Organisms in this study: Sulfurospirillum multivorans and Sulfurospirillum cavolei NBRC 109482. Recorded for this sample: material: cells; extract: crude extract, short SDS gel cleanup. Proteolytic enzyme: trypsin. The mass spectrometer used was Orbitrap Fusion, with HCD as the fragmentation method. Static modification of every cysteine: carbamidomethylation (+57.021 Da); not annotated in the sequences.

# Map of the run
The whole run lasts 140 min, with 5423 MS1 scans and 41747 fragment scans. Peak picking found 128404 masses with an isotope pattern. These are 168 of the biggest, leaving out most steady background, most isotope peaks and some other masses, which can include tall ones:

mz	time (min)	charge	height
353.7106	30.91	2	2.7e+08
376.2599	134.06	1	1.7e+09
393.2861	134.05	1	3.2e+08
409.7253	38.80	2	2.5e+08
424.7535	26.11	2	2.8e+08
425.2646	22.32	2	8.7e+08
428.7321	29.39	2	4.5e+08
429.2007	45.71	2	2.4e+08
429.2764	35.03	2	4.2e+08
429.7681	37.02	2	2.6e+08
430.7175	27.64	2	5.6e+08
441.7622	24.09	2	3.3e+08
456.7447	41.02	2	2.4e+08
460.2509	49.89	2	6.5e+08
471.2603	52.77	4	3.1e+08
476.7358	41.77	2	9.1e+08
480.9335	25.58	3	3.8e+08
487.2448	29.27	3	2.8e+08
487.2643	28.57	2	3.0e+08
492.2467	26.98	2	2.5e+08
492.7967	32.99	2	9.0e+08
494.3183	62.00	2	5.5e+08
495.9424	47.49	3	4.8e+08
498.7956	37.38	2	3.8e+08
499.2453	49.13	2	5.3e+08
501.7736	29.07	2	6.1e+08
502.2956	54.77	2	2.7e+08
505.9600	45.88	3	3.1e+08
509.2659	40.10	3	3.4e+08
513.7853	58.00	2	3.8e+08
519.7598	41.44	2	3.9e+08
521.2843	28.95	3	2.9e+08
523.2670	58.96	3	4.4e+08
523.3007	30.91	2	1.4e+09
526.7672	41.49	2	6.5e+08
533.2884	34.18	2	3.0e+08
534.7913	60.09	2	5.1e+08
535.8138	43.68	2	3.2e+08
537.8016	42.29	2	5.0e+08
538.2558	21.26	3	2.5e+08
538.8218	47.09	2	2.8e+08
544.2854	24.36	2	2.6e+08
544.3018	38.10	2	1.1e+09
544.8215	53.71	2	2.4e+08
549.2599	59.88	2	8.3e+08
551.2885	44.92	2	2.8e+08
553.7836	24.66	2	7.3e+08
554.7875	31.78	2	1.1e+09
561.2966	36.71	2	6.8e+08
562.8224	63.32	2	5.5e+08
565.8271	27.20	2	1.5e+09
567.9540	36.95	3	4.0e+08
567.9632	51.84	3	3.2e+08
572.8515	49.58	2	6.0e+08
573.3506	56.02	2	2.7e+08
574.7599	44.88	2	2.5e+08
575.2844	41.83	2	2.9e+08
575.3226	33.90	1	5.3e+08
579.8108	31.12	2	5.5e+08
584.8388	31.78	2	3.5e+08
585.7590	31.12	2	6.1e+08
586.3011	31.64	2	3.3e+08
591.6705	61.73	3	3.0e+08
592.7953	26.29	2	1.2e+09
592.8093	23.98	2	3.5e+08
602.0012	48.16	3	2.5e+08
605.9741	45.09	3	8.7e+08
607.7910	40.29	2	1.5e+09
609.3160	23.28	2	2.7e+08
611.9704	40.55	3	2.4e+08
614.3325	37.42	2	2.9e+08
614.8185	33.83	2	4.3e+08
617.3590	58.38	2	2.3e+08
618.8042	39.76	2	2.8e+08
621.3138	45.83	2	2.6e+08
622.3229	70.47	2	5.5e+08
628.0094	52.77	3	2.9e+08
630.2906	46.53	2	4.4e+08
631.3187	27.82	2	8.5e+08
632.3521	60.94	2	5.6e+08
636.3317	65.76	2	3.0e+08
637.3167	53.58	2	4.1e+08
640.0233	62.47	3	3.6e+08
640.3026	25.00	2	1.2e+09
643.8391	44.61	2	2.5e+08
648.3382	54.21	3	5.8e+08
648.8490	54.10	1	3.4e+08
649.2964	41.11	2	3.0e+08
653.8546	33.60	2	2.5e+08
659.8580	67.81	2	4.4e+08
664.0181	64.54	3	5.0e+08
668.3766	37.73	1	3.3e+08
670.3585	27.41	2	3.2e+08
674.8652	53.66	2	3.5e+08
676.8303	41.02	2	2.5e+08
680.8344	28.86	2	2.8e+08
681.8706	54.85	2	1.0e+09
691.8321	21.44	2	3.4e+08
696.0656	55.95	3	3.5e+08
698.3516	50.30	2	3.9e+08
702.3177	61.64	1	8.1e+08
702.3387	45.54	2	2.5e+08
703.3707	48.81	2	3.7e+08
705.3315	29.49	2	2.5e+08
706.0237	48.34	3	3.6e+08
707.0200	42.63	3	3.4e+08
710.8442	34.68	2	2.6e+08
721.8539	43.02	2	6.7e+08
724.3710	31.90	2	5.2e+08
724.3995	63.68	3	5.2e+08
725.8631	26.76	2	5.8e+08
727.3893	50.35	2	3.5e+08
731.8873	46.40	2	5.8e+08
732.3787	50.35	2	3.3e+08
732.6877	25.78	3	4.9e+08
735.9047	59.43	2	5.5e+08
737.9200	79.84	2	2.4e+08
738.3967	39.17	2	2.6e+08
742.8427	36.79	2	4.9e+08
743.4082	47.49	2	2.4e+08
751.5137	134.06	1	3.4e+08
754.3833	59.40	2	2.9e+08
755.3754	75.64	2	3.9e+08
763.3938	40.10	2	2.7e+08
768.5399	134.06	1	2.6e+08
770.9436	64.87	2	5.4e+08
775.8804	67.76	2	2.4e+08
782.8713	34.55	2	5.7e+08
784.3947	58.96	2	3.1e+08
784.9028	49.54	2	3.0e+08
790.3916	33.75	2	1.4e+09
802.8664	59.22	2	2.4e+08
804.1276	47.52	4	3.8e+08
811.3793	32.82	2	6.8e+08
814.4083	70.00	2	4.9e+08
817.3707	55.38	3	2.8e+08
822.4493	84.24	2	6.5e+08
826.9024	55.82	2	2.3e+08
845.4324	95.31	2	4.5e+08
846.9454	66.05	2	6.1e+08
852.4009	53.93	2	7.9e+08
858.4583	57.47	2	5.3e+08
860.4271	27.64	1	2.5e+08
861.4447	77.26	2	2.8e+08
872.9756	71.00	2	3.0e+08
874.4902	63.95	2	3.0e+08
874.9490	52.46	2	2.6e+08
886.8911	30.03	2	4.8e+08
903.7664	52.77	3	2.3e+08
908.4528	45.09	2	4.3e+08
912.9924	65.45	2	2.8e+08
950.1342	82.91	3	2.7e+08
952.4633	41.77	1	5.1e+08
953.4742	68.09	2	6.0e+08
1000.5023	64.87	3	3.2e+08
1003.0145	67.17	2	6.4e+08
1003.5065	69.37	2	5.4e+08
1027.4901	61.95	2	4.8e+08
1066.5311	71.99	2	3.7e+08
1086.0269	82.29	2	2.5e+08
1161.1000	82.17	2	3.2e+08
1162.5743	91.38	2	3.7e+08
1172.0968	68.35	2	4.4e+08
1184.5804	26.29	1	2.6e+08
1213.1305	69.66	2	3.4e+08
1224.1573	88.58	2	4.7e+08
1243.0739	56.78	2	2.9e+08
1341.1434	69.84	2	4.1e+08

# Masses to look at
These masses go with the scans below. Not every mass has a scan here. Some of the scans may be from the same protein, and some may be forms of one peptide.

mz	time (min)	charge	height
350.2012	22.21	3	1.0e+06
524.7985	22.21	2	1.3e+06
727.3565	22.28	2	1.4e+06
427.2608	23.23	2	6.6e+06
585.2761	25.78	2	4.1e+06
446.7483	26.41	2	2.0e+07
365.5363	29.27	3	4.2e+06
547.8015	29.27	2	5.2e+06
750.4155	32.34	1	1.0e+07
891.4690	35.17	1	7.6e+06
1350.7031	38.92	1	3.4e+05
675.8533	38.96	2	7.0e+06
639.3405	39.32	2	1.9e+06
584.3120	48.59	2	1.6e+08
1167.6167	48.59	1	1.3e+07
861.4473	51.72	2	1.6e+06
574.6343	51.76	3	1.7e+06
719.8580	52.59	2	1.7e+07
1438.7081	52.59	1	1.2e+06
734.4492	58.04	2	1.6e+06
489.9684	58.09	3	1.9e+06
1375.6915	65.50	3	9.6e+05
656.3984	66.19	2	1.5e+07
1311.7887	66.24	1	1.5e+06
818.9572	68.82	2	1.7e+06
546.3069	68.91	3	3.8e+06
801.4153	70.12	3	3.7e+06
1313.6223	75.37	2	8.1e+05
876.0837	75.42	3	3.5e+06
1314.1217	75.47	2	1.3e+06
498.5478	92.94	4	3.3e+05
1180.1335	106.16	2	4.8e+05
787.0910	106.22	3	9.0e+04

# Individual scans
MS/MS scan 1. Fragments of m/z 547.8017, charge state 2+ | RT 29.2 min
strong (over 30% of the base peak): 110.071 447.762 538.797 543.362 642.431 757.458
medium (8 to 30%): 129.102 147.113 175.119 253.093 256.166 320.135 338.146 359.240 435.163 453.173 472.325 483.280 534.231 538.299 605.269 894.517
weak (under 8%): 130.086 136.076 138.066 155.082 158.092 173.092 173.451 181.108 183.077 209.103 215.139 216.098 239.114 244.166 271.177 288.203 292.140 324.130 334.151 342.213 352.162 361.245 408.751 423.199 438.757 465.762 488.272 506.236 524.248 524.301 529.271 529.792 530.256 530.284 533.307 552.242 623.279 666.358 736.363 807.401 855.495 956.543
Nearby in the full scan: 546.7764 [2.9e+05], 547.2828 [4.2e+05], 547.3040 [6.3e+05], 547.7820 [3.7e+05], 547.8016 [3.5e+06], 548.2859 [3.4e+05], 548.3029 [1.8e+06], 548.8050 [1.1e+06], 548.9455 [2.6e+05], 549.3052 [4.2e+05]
Candidate: EAHDVAIALR
How sure: 0.99
Close rivals: nothing close
Source protein: Protein translocase subunit SecD (secD, A0AA86E373)
Peak labels: y1 (175.119), y2 (288.203), y3 (359.240), y4 (472.325), y5 (543.362), y6 (642.431), y7 (757.458), y8 (894.517), y8^2 (447.762), y9^2 (483.280), b3 (338.146), b4 (453.173), b5 (552.242), b6 (623.279), b7 (736.363), b8 (807.401), y1-NH3 (158.092), y2-NH3 (271.177), y3-NH3 (342.213), y8-H2O^2 (438.757), b2-H2O (183.077), b3-H2O (320.135), b4-H2O (435.163), b5-H2O (534.231), b6-H2O (605.269), a2 (173.092), a5 (524.248), prec-H2O^2 (538.797), internal AH-CO (181.108), internal AH (209.103), internal HD (253.093), internal AIA (256.166), internal AHD (324.130), internal HDV (352.162), internal AHDV (423.199), H immonium (110.071)

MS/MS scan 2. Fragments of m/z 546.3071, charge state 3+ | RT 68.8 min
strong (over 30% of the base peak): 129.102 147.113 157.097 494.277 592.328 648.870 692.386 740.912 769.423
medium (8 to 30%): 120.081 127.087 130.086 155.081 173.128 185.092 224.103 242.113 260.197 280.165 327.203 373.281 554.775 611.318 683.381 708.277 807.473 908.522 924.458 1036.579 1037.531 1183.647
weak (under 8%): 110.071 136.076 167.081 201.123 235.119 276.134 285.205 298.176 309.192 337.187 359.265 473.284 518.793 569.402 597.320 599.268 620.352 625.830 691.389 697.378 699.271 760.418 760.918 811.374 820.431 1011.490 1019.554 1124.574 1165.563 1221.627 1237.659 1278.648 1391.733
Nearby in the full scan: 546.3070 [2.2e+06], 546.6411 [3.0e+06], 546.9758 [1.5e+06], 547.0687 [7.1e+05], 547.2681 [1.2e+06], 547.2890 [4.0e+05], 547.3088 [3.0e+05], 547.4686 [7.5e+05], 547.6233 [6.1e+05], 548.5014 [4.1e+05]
Candidate: VGPSIFQTYRDLLK
How sure: 0.99
Close rivals: nothing close
Source protein: Hydrogenase-4 component C, membrane subunit (hyfC, A0AA86AQ40)
Peak labels: y1 (147.113), y2 (260.197), y3 (373.281), y6 (807.473), y7 (908.522), y8 (1036.579), y8^2 (518.793), y9 (1183.647), y9^2 (592.328), y10^2 (648.870), y11^2 (692.386), y12^2 (740.912), y12^3 (494.277), y13^2 (769.423), b2 (157.097), y1-NH3 (130.086), y8-NH3 (1019.554), y11-H2O^2 (683.381), y13-H2O^2 (760.418), a2 (129.102), internal GP-CO (127.087), internal GP (155.081), internal PS-H2O (167.081), internal SI-CO (173.128), internal PS (185.092), internal SI (201.123), internal GPS-H2O (224.103), internal GPS (242.113), internal FQ (276.134), internal PSI-H2O (280.165), internal PSI (298.176), F immonium (120.081), Y immonium (136.076), y13-H2O^2 13C (760.918)

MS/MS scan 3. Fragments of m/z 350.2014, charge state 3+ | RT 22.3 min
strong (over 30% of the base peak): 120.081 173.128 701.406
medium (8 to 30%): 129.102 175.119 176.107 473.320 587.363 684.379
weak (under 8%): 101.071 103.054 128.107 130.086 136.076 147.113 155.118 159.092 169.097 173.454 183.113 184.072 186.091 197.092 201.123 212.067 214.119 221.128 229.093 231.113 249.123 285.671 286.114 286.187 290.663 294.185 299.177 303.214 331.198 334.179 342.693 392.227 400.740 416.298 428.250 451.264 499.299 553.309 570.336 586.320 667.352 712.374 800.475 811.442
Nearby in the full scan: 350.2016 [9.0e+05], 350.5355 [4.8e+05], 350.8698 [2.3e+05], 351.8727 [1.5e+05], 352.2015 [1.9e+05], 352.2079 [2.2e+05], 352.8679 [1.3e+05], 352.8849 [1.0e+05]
Candidate: FTVNNGIKR
How sure: 0.99
Close rivals: nothing close
Source protein: Hydrogenase-4 component C, membrane subunit (hyfC, A0AA86AQ40)
Peak labels: y1 (175.119), y2 (303.214), y3 (416.298), y4 (473.320), y5 (587.363), y5^2 (294.185), y6 (701.406), y7 (800.475), y7^2 (400.740), y8^2 (451.264), b2 (249.123), y2-NH3 (286.187), y5-NH3 (570.336), y5-NH3^2 (285.671), y6-NH3 (684.379), y6-NH3^2 (342.693), y7-NH3^2 (392.227), b2-H2O (231.113), a2 (221.128), internal TV-CO (173.128), internal TV-H2O (183.113), internal TV (201.123), internal VN (214.119), internal NN (229.093), internal NNG (286.114), F immonium (120.081)

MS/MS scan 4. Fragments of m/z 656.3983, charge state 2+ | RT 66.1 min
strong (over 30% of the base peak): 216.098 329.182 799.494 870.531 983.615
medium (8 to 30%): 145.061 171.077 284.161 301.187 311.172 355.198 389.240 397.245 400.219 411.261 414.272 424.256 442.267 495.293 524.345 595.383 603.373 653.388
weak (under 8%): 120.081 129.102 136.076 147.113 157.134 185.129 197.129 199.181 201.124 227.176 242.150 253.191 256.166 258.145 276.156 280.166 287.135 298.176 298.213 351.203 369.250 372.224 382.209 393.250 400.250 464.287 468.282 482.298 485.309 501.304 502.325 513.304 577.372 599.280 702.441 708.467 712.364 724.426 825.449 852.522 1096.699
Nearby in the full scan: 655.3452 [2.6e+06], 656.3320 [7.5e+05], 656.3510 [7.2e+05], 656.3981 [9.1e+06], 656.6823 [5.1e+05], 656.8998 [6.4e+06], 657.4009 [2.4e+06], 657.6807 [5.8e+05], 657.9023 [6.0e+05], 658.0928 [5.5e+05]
Candidate: SGALLAPVTLLEK
How sure: 0.99
Close rivals: nothing close
Source protein: Protein translocase subunit SecD (secD, A0AA86E373)
Peak labels: y1 (147.113), y2 (276.156), y3 (389.240), y4 (502.325), y5 (603.373), y6 (702.441), y7 (799.494), y7^2 (400.250), y8 (870.531), y9 (983.615), y10 (1096.699), b2 (145.061), b3 (216.098), b4 (329.182), b5 (442.267), b6 (513.304), y1-H2O (129.102), y2-H2O (258.145), y8-H2O (852.522), b4-H2O (311.172), b5-H2O (424.256), b6-H2O (495.293), a4 (301.187), a5 (414.272), a6 (485.309), internal AL-CO (157.134), internal AL (185.129), internal PV (197.129), internal LL-CO (199.181), internal VT (201.124), internal LL (227.176), internal GAL (242.150), internal PVT-H2O (280.166), internal PVT (298.176), internal ALL (298.213), internal ALLA (369.250), internal PVTL (411.261), internal PVTLL (524.345), internal PVTLLE (653.388)

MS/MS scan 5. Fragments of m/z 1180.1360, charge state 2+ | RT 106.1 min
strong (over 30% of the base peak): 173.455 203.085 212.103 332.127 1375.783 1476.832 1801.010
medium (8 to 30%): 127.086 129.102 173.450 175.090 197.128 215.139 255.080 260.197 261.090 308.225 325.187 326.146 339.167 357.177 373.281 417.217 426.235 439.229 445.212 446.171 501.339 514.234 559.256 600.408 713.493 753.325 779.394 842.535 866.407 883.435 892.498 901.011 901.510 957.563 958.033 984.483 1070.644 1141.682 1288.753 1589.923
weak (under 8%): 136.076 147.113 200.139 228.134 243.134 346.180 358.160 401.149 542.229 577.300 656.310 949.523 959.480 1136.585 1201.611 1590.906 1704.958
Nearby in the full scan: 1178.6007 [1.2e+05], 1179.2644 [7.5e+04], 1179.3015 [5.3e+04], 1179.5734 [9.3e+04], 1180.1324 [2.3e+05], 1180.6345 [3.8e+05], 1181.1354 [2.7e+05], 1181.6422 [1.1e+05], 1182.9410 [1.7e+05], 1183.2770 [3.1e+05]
Candidate: AMEINPNITSFALDEIVQIIK
How sure: 0.99
Close rivals: nothing close
Source protein: protein-glutamate methylesterase (SMUL_1052, A0AA86DXR7)
Peak labels: y1 (147.113), y2 (260.197), y3 (373.281), y4 (501.339), y5 (600.408), y6 (713.493), y7 (842.535), y8 (957.563), y9 (1070.644), y10 (1141.682), y11 (1288.753), y12 (1375.783), y13 (1476.832), y14 (1589.923), y16 (1801.010), y16^2 (901.011), y17^2 (958.033), b2 (203.085), b3 (332.127), b4 (445.212), b5 (559.256), b6 (656.310), b8 (883.435), b9 (984.483), y1-H2O (129.102), y16-NH3^2 (892.498), y17-NH3^2 (949.523), b5-NH3 (542.229), b7-NH3 (753.325), b8-NH3 (866.407), a2 (175.090), a4 (417.217), internal IT-H2O (197.128), internal IN-CO (200.139), internal NP (212.103), internal IT (215.139), internal IN (228.134), internal EI (243.134), internal ME (261.090), internal INP (325.187), internal NPN (326.146), internal EIN-H2O (339.167), internal EIN (357.177), internal LDE (358.160), internal PNIT (426.235), internal INPN (439.229), y16^2 13C (901.510)

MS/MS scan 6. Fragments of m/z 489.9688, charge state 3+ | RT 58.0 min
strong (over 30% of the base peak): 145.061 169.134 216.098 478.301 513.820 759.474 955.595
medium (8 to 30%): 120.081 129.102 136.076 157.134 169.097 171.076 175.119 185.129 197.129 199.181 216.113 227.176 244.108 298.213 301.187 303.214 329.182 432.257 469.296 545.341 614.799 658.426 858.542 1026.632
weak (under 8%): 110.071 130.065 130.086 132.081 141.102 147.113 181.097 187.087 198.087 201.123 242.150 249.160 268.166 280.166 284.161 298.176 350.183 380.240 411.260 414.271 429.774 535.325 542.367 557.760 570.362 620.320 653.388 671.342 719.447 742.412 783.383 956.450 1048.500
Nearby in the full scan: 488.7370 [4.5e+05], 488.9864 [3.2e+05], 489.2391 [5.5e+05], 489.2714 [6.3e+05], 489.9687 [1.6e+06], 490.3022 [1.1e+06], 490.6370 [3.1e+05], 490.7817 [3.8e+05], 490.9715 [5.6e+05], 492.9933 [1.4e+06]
Relative to scan 4, this peptide measures about 156.10 Da heavier. Shared peaks include that scan's b2, b3 and b4. Shifted by that mass: that scan's y1 to 303.214 (y2 here), y2 to 432.257 (y3 here), y3 to 545.341 (y4 here), y4 to 658.426 (y5 here), y5 to 759.474 (y6 here).
Candidate: SGALLAPVTLLEKR
How sure: 0.99
Close rivals: nothing close
Source protein: Protein translocase subunit SecD (secD, A0AA86E373)
Peak labels: y1 (175.119), y2 (303.214), y3 (432.257), y4 (545.341), y5 (658.426), y6 (759.474), y6^2 (380.240), y7 (858.542), y7^2 (429.774), y8 (955.595), y8^2 (478.301), y9 (1026.632), y9^2 (513.820), y10^2 (570.362), b2 (145.061), b3 (216.098), b4 (329.182), y8-H2O^2 (469.296), b3-H2O (198.087), a4 (301.187), internal AP-CO (141.102), internal AL-CO (157.134), internal AP (169.097), internal PV-CO (169.134), internal AL (185.129), internal PV (197.129), internal LL-CO (199.181), internal VT (201.123), internal LL (227.176), internal GAL (242.150), internal APV (268.166), internal PVT-H2O (280.166), internal PVT (298.176), internal ALL (298.213), internal PVTL (411.260), internal PVTLLE (653.388)

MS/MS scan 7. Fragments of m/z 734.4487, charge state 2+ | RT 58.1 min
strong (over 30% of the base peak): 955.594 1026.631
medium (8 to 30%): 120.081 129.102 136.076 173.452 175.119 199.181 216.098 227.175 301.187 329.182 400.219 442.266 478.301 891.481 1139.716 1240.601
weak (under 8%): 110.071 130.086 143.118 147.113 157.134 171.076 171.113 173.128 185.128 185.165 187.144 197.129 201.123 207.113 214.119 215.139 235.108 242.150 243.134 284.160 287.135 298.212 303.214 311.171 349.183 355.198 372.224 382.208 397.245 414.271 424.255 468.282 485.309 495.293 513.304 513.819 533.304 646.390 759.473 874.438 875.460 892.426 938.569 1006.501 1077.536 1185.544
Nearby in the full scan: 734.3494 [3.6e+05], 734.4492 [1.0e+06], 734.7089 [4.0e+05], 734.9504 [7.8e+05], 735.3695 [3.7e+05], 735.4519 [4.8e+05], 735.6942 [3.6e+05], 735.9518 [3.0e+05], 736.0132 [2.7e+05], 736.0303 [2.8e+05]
The same neutral mass as scan 6, in a different charge state and at about the same time. Shared peaks include that scan's b4, y1, y2, y6, y8, y8^2, y9 and y9^2.
Candidate: SGALLAPVTLLEKR
How sure: 0.99
Close rivals: nothing close
Source protein: Protein translocase subunit SecD (secD, A0AA86E373)
Peak labels: y1 (175.119), y2 (303.214), y6 (759.473), y8 (955.594), y8^2 (478.301), y9 (1026.631), y9^2 (513.819), y10 (1139.716), b3 (216.098), b4 (329.182), b5 (442.266), b6 (513.304), y8-NH3 (938.569), b4-H2O (311.171), b5-H2O (424.255), b6-H2O (495.293), a4 (301.187), a5 (414.271), a6 (485.309), internal AL-CO (157.134), internal VT-CO (173.128), internal AL (185.128), internal TL-CO (187.144), internal PV (197.129), internal VT (201.123), internal TL (215.139), internal GAL (242.150), internal LE (243.134), internal ALL (298.212)
Looks chimeric with: ILYAMNDLAISSR, charge 2, m/z 733.89; its peaks: b2 (227.175), y3 (349.183), y5 (533.304), y6 (646.390), y8 (875.460), y9 (1006.501), y10 (1077.536), y11 (1240.601)

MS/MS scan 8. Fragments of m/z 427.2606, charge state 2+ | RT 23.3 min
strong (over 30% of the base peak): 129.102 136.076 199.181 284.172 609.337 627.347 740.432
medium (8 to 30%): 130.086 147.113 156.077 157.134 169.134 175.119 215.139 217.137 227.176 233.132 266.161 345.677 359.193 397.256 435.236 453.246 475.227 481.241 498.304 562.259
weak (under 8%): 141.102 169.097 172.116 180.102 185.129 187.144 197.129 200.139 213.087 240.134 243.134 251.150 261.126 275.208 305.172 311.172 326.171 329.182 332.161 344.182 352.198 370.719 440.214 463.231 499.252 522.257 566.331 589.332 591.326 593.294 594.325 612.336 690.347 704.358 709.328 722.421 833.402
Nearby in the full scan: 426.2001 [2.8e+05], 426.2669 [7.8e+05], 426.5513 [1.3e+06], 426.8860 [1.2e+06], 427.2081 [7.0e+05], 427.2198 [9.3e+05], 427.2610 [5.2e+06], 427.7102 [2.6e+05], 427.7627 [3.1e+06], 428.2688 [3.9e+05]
Candidate: LLETLHK
How sure: 0.99
Close rivals: nothing close
Source protein: Malate dehydrogenase (mdh2, A0AA86ALJ6)
Peak labels: y1 (147.113), y2 (284.172), y3 (397.256), y4 (498.304), y5 (627.347), y6 (740.432), y6^2 (370.719), b2 (227.176), y1-H2O (129.102), y1-NH3 (130.086), y2-H2O (266.161), y5-H2O (609.337), y5-H2O^2 (305.172), y6-H2O (722.421), a2 (199.181), internal TL-CO (187.144), internal TL-H2O (197.129), internal TL (215.139), internal LE (243.134), internal LH (251.150), internal LET-H2O (326.171), internal LET (344.182), internal TLH (352.198), internal ETLH (481.241)
Looks chimeric with: AKEIQFSDNAR, charge 3, m/z 426.89; its peaks: y1 (175.119), b2 (200.139), b3 (329.182), y4 (475.227), y5 (562.259), y6 (709.328)

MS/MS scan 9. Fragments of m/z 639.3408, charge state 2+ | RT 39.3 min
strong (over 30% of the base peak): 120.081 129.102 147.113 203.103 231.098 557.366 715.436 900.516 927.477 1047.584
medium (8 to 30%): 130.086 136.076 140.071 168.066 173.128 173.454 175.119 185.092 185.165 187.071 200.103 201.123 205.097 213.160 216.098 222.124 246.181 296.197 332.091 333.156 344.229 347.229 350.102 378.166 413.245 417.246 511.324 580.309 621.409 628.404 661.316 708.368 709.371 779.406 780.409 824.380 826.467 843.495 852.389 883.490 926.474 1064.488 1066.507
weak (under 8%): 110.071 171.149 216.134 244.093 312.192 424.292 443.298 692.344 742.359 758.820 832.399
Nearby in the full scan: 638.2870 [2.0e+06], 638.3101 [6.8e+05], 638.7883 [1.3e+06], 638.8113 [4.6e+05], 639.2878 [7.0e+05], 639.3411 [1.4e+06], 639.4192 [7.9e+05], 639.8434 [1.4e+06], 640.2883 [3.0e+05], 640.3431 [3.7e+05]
Candidate: TEFGQSAPLTVK
How sure: 0.99
Close rivals: nothing close
Source protein: Cytoplasmic formate dehydrogenase (fdhF, A0AA86AKX0)
Peak labels: y1 (147.113), y2 (246.181), y3 (347.229), y5 (557.366), y6 (628.404), y7 (715.436), y8 (843.495), y9 (900.516), y10 (1047.584), b2 (231.098), b3 (378.166), y1-H2O (129.102), y1-NH3 (130.086), y8-NH3 (826.467), y8-H2O^2 (413.245), y9-NH3 (883.490), y11-NH3^2 (580.309), a2 (203.103), internal TV-CO (173.128), internal TV (201.123), internal FG (205.097), internal QS (216.098), internal PLT (312.192), internal FGQ (333.156), F immonium (120.081)
Looks chimeric with: DSM(ox)FAQYGGGVK, charge 2, m/z 638.29; its peaks: b3 (350.102), y5 (417.246), y7 (708.368), y8 (779.406), y9 (926.474)

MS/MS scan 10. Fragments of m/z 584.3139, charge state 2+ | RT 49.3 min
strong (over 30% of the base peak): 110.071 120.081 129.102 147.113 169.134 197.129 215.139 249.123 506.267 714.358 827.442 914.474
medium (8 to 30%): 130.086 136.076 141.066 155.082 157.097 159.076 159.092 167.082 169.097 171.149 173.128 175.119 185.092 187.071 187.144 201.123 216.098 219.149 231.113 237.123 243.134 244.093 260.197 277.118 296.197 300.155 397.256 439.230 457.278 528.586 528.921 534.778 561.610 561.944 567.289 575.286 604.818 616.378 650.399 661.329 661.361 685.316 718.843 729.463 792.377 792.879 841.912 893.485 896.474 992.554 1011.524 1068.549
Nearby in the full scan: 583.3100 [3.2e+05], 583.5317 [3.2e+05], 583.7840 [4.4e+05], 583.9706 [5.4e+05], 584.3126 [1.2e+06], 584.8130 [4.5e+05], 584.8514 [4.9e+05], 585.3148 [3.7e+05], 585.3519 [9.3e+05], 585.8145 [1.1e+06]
Relative to scan 2, the neutral mass is about 469.29 Da lighter. The peaks in common include scan 2's b2. Shifted by that mass, divided by the ion's charge: scan 2's y7 to 439.230 (y3 here), y8 to 567.289 (y4 here), y9 to 714.358 (y5 here), y12^2 to 506.267 (y8^2 here), y13^2 to 534.778 (y9^2 here).
Candidate: VGPSIFQTYR
How sure: 0.99
Close rivals: nothing close
Source protein: Hydrogenase-4 component C, membrane subunit (hyfC, A0AA86AQ40)
Peak labels: y1 (175.119), y3 (439.230), y4 (567.289), y5 (714.358), y6 (827.442), y7 (914.474), y8 (1011.524), y8^2 (506.267), y9 (1068.549), y9^2 (534.778), b2 (157.097), a2 (129.102), F immonium (120.081), Y immonium (136.076)

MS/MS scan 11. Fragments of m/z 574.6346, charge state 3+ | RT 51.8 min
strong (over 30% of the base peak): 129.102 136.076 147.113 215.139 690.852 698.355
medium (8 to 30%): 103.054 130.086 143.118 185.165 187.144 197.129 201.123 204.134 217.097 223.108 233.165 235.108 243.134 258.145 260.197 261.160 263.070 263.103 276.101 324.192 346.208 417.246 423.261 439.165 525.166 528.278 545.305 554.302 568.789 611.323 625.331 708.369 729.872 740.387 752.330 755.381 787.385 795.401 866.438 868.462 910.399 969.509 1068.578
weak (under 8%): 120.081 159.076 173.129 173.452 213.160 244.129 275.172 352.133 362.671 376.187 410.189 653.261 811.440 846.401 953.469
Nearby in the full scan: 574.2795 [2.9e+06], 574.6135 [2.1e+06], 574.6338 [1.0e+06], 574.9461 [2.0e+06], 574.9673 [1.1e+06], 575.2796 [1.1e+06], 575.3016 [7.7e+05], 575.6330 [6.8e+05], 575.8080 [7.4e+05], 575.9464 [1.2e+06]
Candidate: EIVMIDRYEGLAQGK
How sure: 0.85
Close rivals: something else - 0.15
Source protein: Malate dehydrogenase (mdh2, A0AA86ALJ6)
Peak labels: y1 (147.113), y2 (204.134), y10^2 (568.789), y11^2 (625.331), y12^2 (690.852), y13^2 (740.387), b2 (243.134), y1-H2O (129.102), y1-NH3 (130.086), b3-H2O (324.192), a2 (215.139), Y immonium (136.076)
Looks chimeric with: FDM(ox)DKVTGISGMYLK, charge 3, m/z 574.28; its peaks: y2 (260.197), b2 (263.103), y3 (423.261), b4 (525.166), y4 (554.302), y5 (611.323), b5 (653.261), y6 (698.355), b6 (752.330), y7 (811.440), y8 (868.462), b8 (910.399), y9 (969.509), y10 (1068.578)

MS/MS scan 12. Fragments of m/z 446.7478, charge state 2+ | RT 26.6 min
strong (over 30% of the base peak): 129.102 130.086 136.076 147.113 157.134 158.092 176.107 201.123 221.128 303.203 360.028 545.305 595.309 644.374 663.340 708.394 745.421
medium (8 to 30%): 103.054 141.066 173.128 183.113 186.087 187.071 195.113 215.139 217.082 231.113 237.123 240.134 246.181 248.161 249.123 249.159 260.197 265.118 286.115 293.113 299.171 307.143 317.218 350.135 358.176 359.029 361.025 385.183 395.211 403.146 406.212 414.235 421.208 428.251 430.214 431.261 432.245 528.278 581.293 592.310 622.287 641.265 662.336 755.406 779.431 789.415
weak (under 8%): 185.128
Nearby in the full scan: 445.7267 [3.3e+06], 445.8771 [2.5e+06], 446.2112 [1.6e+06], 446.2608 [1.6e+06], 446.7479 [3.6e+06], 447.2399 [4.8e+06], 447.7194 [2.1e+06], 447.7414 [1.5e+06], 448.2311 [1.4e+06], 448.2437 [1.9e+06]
Compared with scan 3, this peptide measures about 156.10 Da lighter. Recurring here: that scan's b2. Moved by the same mass: scan 3's y2 to 147.113 (y1 here), y3 to 260.197 (y2 here), y4 to 317.218 (y3 here), y5 to 431.261 (y4 here), y6 to 545.305 (y5 here).
Candidate: FTVNNGIK
How sure: 0.99
Close rivals: nothing close
Source protein: Hydrogenase-4 component C, membrane subunit (hyfC, A0AA86AQ40)
Peak labels: y1 (147.113), y2 (260.197), y3 (317.218), y4 (431.261), y5 (545.305), y6 (644.374), y7 (745.421), b2 (249.123), y1-H2O (129.102), y1-NH3 (130.086), y4-NH3 (414.235), y5-NH3 (528.278), b2-H2O (231.113), a2 (221.128), internal NNG (286.115), internal VNNG (385.183)
Looks chimeric with: NALYEGVK, charge 2, m/z 447.24; its peaks: b2 (186.087), y2 (246.181), b3 (299.171), y3 (303.203), y4 (432.245), y5 (595.309), y6 (708.394), y7 (779.431)

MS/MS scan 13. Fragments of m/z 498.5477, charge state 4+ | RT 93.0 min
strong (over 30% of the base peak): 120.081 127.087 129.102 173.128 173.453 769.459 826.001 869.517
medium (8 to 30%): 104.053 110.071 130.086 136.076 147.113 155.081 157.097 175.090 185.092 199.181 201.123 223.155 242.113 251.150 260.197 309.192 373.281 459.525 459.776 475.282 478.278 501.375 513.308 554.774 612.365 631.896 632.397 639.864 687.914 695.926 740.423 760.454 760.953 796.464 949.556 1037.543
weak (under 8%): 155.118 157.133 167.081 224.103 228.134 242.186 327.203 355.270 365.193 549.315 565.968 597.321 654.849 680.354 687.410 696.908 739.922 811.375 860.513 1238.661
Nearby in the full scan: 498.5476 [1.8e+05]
Against scan 2, the neutral mass is about 354.26 Da heavier. Recurring here: that scan's b2, y1, y2 and y3. Moved by the same mass, divided by the ion's charge: that scan's y8^2 to 695.926 (y11^2 here), y9^2 to 769.459 (y12^2 here), y10^2 to 826.001 (y13^2 here), y11^2 to 869.517 (y14^2 here), y12^3 to 612.365 (y15^3 here).
Candidate: VGPSIFQTYRDLLKLLK
How sure: 0.99
Close rivals: nothing close
Source protein: Hydrogenase-4 component C, membrane subunit (hyfC, A0AA86AQ40)
Peak labels: y1 (147.113), y2 (260.197), y3 (373.281), y4 (501.375), y10^2 (631.896), y11^2 (695.926), y12^2 (769.459), y12^3 (513.308), y13^2 (826.001), y14^2 (869.517), y15^3 (612.365), y15^4 (459.525), b2 (157.097), y1-NH3 (130.086), y2-H2O (242.186), y3-H2O (355.270), y11-NH3^2 (687.410), y12-H2O^2 (760.454), y14-H2O^2 (860.513), b12-H2O^2 (680.354), a2 (129.102), internal GP-CO (127.087), internal GP (155.081), internal PS-H2O (167.081), internal SI-CO (173.128), internal PS (185.092), internal SI (201.123), internal GPS-H2O (224.103), internal GPS (242.113), F immonium (120.081), Y immonium (136.076), y15^4 13C (459.776), y10^2 13C (632.397), y11-NH3^2 13C (687.914), y12-H2O^2 13C (760.953)

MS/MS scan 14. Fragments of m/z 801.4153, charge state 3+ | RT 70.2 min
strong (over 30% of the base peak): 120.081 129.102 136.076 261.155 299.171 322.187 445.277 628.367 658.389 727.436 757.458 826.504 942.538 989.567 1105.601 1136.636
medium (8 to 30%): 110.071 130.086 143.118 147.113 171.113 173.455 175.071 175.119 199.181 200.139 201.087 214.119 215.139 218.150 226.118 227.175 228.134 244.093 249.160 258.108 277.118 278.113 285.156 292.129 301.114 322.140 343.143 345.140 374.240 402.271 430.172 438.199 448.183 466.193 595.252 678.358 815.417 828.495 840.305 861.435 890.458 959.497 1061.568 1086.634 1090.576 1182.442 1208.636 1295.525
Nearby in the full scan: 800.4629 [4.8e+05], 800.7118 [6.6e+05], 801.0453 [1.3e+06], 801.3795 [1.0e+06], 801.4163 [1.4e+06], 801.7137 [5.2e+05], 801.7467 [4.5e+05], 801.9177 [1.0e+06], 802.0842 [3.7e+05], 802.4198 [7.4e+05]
Candidate: GLQWPVHTEDTPILHQLDFR
How sure: 0.90
Close rivals: nothing close
Source protein: Cytoplasmic formate dehydrogenase (fdhF, A0AA86AKX0)
Peak labels: y1 (175.119), y2 (322.187), y5 (678.358), y6 (815.417), y14^2 (861.435), y16^2 (959.497), b2 (171.113), b3 (299.171), a2 (143.118), H immonium (110.071), F immonium (120.081)
Looks chimeric with: SSTSM(ox)SADGPMNLYNAVNVAINK, charge 3, m/z 800.71; its peaks: y1 (147.113), b2 (175.071), y2 (261.155), y3 (374.240), y4 (445.277), y6 (658.389), y7 (757.458), y8 (828.495), b9 (840.305), y9 (942.538), y10 (1105.601), b12 (1182.442), b13 (1295.525)

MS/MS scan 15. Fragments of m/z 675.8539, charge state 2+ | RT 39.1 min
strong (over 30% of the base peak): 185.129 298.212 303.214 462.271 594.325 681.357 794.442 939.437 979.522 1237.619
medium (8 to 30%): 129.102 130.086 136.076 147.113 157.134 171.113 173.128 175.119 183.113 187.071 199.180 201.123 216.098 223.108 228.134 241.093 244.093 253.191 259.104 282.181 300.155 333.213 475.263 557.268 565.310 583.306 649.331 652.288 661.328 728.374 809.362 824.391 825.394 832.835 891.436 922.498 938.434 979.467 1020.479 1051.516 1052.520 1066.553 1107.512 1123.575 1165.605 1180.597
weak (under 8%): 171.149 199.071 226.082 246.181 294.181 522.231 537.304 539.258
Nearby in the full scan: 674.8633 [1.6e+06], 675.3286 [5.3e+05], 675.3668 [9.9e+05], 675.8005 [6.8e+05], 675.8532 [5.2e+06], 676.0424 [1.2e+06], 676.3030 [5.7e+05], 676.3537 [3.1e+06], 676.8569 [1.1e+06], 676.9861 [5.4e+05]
Candidate: IGGGSGQISGGFSVK
How sure: 0.99
Close rivals: nothing close
Source protein: Protein translocase subunit SecD (secD, A0AA86E373)
Peak labels: y1 (147.113), y2 (246.181), y3 (333.213), y5 (537.304), y6 (594.325), y7 (681.357), y8 (794.442), y9 (922.498), y10 (979.522), y11 (1066.553), y12 (1123.575), y13 (1180.597), y14 (1237.619), b2 (171.113), b3 (228.134), b7 (557.268), y1-H2O (129.102), y1-NH3 (130.086), y4-H2O (462.271), b7-H2O (539.258), internal GGGS (259.104)
Looks chimeric with: IALINYADGDKR, charge 2, m/z 674.86; its peaks: y1 (175.119), b2 (185.129), b3 (298.212), y2 (303.214), y4 (475.263), y6 (661.328), y7 (824.391), y8 (938.434), y9 (1051.516)

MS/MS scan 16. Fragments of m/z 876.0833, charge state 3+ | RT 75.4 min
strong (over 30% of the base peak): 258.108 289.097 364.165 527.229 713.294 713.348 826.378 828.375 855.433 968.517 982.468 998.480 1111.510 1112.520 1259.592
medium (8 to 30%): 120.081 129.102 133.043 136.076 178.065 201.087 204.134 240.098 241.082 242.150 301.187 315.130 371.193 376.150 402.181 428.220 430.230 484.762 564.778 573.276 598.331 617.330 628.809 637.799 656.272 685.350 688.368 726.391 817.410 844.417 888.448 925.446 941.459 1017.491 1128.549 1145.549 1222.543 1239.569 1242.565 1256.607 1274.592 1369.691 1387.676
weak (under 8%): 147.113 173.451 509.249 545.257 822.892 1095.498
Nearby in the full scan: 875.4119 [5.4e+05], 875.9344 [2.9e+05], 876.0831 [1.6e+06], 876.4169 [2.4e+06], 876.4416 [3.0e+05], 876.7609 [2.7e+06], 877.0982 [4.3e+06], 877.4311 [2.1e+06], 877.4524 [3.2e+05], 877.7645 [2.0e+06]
Candidate: KPYDLAEAEQELQEGVLGEYCGK
How sure: 0.99
Close rivals: nothing close
Source protein: Hydrogenase-4 component C, membrane subunit (hyfC, A0AA86AQ40)
Peak labels: y1 (147.113), y2 (204.134), y3 (364.165), y4 (527.229), y5 (656.272), y6 (713.294), y7 (826.378), y8 (925.446), y9 (982.468), y10 (1111.510), y11 (1239.569), b5 (617.330), b6 (688.368), b7 (817.410), b8 (888.448), b9 (1017.491), b9^2 (509.249), b10 (1145.549), b10^2 (573.276), b11 (1274.592), b11^2 (637.799), b12 (1387.676), b14^2 (822.892), y1-H2O (129.102), y11-NH3 (1222.543), internal AE (201.087), internal EQ-H2O (240.098), internal LQ (242.150), internal EQ (258.108), internal QEG (315.130), internal QEL (371.193), internal PYD (376.150), C(cam) immonium (133.043), Y immonium (136.076), y10 13C (1112.520)

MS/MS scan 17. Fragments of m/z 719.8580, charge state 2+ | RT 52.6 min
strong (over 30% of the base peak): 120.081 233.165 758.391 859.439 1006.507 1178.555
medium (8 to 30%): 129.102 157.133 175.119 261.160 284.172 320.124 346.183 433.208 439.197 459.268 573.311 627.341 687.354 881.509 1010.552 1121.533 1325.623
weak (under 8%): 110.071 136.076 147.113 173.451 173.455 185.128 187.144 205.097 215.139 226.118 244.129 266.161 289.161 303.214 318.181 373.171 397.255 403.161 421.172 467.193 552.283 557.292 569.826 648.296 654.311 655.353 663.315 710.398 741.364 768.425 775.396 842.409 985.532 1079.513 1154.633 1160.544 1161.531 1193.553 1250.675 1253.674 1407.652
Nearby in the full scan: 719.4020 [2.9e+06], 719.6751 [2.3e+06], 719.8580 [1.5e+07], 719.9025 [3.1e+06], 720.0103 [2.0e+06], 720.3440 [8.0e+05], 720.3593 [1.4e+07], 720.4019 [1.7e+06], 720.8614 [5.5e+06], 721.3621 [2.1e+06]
Candidate: IFGDFTANNIGNR
How sure: 0.99
Close rivals: nothing close
Source protein: Protein translocase subunit SecD (secD, A0AA86E373)
Peak labels: y1 (175.119), y2 (289.161), y3 (346.183), y4 (459.268), y5 (573.311), y6 (687.354), y7 (758.391), y8 (859.439), y9 (1006.507), y10 (1121.533), y11 (1178.555), y12 (1325.623), y12^2 (663.315), b2 (261.160), b3 (318.181), b4 (433.208), y7-NH3 (741.364), y8-NH3 (842.409), y11-H2O (1160.544), y11-NH3 (1161.531), y12-H2O^2 (654.311), a2 (233.165), internal FG (205.097), internal FGD (320.124), internal GDFT (421.172), internal FGDF (467.193), F immonium (120.081)
Looks chimeric with: AIDKELEELLHK, charge 2, m/z 719.40; its peaks: y1 (147.113), b2 (185.128), y2 (284.172), y3 (397.255), b5 (557.292), y6 (768.425), y7 (881.509), y8 (1010.552), b10 (1154.633), y10 (1253.674)

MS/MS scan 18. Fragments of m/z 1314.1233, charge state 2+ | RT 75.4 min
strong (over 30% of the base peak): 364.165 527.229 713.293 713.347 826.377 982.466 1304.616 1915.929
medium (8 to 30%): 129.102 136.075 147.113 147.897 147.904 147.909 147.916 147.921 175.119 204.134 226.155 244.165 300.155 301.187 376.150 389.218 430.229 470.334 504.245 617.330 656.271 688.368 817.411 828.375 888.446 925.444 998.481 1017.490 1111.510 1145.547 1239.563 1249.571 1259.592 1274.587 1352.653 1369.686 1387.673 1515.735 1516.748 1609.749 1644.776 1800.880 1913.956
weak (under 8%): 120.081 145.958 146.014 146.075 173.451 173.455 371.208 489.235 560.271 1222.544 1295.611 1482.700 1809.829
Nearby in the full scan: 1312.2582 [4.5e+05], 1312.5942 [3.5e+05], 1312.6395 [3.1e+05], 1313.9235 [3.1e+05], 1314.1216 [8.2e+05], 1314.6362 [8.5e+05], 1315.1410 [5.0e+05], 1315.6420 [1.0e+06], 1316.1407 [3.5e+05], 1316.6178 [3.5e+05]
Candidate: KPYDLAEAEQELQEGVLGEYCGK selected as M+1
How sure: 0.99
Close rivals: nothing close
Source protein: Hydrogenase-4 component C, membrane subunit (hyfC, A0AA86AQ40)
Peak labels: y1 (147.113), y2 (204.134), y3 (364.165), y4 (527.229), y5 (656.271), y6 (713.293), y7 (826.377), y8 (925.444), y9 (982.466), y10 (1111.510), y11 (1239.563), y12 (1352.653), y14 (1609.749), y16 (1809.829), y22^2 (1249.571), b2 (226.155), b3 (389.218), b4 (504.245), b5 (617.330), b6 (688.368), b7 (817.411), b8 (888.446), b9 (1017.490), b10 (1145.547), b11 (1274.587), b12 (1387.673), b13 (1515.735), b14 (1644.776), b16 (1800.880), b17 (1913.956), y1-H2O (129.102), y11-NH3 (1222.544), b3-H2O (371.208), prec-H2O^2 (1304.616), internal DLA (300.155), internal PYD (376.150), internal PYDL (489.235), internal PYDLA (560.271), Y immonium (136.075), b13 13C (1516.748)

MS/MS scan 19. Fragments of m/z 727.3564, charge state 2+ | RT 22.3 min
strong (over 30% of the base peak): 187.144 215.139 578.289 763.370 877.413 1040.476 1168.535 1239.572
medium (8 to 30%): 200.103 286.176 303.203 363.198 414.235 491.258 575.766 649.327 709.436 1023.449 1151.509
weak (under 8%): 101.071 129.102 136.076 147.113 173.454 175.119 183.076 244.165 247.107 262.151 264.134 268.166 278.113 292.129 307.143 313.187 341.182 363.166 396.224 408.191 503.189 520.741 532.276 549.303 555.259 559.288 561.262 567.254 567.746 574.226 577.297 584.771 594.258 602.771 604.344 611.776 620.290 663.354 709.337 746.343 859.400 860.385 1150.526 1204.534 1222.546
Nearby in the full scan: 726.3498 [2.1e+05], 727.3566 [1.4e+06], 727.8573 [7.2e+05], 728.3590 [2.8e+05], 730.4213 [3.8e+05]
Candidate: TLAQYNNASQTSR
How sure: 0.99
Close rivals: nothing close
Source protein: Cytoplasmic formate dehydrogenase (fdhF, A0AA86AKX0)
Peak labels: y1 (175.119), y2 (262.151), y3 (363.198), y4 (491.258), y5 (578.289), y6 (649.327), y7 (763.370), y8 (877.413), y9 (1040.476), y9^2 (520.741), y10 (1168.535), y10^2 (584.771), y11 (1239.572), y11^2 (620.290), b2 (215.139), b3 (286.176), b4 (414.235), b5 (577.297), y5-NH3 (561.262), y7-NH3 (746.343), y8-NH3 (860.385), y9-NH3 (1023.449), y10-H2O (1150.526), y10-NH3 (1151.509), y10-H2O^2 (575.766), y11-NH3 (1222.546), y11-NH3^2 (611.776), b3-H2O (268.166), b4-H2O (396.224), b5-H2O (559.288), b8-NH3 (859.400), a2 (187.144), a5 (549.303), internal AQ (200.103), internal QY-CO (264.134), internal YN (278.113), internal QY (292.129), internal LAQ (313.187), internal AQY (363.166), Q immonium (101.071), Y immonium (136.076)

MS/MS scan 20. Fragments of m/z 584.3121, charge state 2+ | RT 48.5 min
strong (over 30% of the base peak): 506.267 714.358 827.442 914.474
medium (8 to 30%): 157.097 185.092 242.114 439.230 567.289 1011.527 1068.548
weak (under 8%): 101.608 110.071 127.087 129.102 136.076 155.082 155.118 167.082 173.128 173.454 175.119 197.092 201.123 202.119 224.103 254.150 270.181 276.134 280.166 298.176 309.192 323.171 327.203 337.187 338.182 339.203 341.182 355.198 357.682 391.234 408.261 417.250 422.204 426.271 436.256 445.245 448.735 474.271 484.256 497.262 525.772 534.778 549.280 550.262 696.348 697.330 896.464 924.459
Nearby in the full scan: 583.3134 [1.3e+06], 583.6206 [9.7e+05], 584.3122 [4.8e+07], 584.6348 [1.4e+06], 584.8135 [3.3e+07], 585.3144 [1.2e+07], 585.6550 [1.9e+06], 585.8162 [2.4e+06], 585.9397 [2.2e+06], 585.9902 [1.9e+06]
Same precursor as scan 10. Shared peaks include that scan's y4, y5, y6, y7, y8, y8^2, y9 and y9^2.
Candidate: VGPSIFQTYR
How sure: 0.99
Close rivals: nothing close
Source protein: Hydrogenase-4 component C, membrane subunit (hyfC, A0AA86AQ40)
Peak labels: y1 (175.119), y2 (338.182), y3 (439.230), y4 (567.289), y5 (714.358), y5^2 (357.682), y6 (827.442), y7 (914.474), y8 (1011.527), y8^2 (506.267), y9 (1068.548), y9^2 (534.778), b2 (157.097), b3 (254.150), b4 (341.182), y3-NH3 (422.204), y4-H2O (549.280), y4-NH3 (550.262), y5-H2O (696.348), y5-NH3 (697.330), y7-H2O (896.464), y7-H2O^2 (448.735), y8-H2O^2 (497.262), y9-H2O^2 (525.772), b4-H2O (323.171), b5-H2O (436.256), a2 (129.102), internal GP-CO (127.087), internal GP (155.082), internal PS-H2O (167.082), internal SI-CO (173.128), internal PS (185.092), internal SI (201.123), internal GPS-H2O (224.103), internal GPS (242.114), internal FQ (276.134), internal PSI-H2O (280.166), internal PSI (298.176), internal GPSI (355.198), internal PSIF (445.245), Y immonium (136.076)

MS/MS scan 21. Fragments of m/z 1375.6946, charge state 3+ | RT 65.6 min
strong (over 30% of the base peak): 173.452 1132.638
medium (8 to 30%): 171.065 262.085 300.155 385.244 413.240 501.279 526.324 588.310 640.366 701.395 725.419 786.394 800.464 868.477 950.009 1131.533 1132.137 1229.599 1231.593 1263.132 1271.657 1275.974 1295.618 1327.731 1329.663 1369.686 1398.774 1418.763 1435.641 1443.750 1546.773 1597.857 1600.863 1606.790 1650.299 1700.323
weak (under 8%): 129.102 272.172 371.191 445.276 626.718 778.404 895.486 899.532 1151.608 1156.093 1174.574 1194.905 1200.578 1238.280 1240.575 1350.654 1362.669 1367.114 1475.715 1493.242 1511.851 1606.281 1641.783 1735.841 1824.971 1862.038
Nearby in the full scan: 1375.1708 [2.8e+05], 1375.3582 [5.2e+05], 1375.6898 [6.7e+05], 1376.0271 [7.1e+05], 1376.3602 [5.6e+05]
Candidate: ALDILQATSPEGSHTQISSSSDYHSIANSNIVVITAGSPR selected as M+1
How sure: 0.90
Close rivals: nothing close
Source protein: Malate dehydrogenase (mdh2, A0AA86ALJ6)
Peak labels: y2 (272.172), y6 (588.310), y7 (701.395), y8 (800.464), y9 (899.532), y13 (1327.731), y14 (1398.774), y15 (1511.851), y17^2 (868.477), y18^2 (950.009), y29^2 (1493.242), y31^2 (1606.281), y33^2 (1700.323), y34^2 (1735.841), b3 (300.155), b4 (413.240), b5 (526.324), b7 (725.419), b9-H2O (895.486), a4 (385.244), prec-NH3^3 (1369.686), y31^2 13C (1606.790)

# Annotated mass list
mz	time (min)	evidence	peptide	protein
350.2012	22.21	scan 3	FTVNNGIKR	hyfC
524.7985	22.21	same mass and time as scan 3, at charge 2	FTVNNGIKR	hyfC
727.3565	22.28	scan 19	TLAQYNNASQTSR	fdhF
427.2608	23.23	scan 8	LLETLHK	mdh2
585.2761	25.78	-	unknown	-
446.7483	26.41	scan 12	FTVNNGIK	hyfC
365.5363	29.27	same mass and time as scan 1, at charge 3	EAHDVAIALR	secD
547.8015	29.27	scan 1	EAHDVAIALR	secD
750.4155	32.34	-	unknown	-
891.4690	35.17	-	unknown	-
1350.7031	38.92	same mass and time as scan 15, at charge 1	IGGGSGQISGGFSVK	secD
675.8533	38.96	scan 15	IGGGSGQISGGFSVK	secD
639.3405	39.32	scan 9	TEFGQSAPLTVK	fdhF
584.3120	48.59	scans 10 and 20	VGPSIFQTYR	hyfC
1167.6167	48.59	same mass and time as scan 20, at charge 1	VGPSIFQTYR	hyfC
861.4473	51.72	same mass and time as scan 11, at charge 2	EIVMIDRYEGLAQGK	mdh2
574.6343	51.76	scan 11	EIVMIDRYEGLAQGK	mdh2
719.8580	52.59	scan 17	IFGDFTANNIGNR	secD
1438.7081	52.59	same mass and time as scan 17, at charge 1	IFGDFTANNIGNR	secD
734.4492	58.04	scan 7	SGALLAPVTLLEKR	secD
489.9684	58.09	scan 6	SGALLAPVTLLEKR	secD
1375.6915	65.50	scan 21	ALDILQATSPEGSHTQISSSSDYHSIANSNIVVITAGSPR selected as M+1	mdh2
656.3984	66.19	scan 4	SGALLAPVTLLEK	secD
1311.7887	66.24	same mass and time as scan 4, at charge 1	SGALLAPVTLLEK	secD
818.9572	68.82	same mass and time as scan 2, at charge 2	VGPSIFQTYRDLLK	hyfC
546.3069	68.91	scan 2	VGPSIFQTYRDLLK	hyfC
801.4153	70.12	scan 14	GLQWPVHTEDTPILHQLDFR	fdhF
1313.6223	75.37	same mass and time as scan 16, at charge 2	KPYDLAEAEQELQEGVLGEYCGK	hyfC
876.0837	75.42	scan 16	KPYDLAEAEQELQEGVLGEYCGK	hyfC
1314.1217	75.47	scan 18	KPYDLAEAEQELQEGVLGEYCGK selected as M+1	hyfC
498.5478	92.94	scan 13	VGPSIFQTYRDLLKLLK	hyfC
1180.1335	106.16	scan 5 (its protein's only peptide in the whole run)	AMEINPNITSFALDEIVQIIK	protein-glutamate methylesterase (A0AA86DXR7) (rests on one peptide)
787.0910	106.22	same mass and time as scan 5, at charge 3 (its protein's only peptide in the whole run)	AMEINPNITSFALDEIVQIIK	protein-glutamate methylesterase (A0AA86DXR7) (rests on one peptide)

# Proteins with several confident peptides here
- Scans 1, 4, 6, 7, 15 and 17: 5 peptides of Protein translocase subunit SecD (secD, A0AA86E373). These scans cover residues 273-285 and 304-342 of its 527 residues.
- Scans 2, 3, 10, 12, 13, 16, 18 and 20: 6 peptides of Hydrogenase-4 component C, membrane subunit (hyfC, A0AA86AQ40). These scans cover residues 35-51, 196-218 and 278-286 of its 306 residues.
- Scans 8, 11 and 21: 3 peptides of Malate dehydrogenase (mdh2, A0AA86ALJ6). These scans cover residues 31-85 and 304-310 of its 316 residues.
- Scans 9, 14 and 19: 3 peptides of Cytoplasmic formate dehydrogenase (fdhF, A0AA86AKX0). These scans cover residues 528-547, 584-596 and 628-639 of its 689 residues.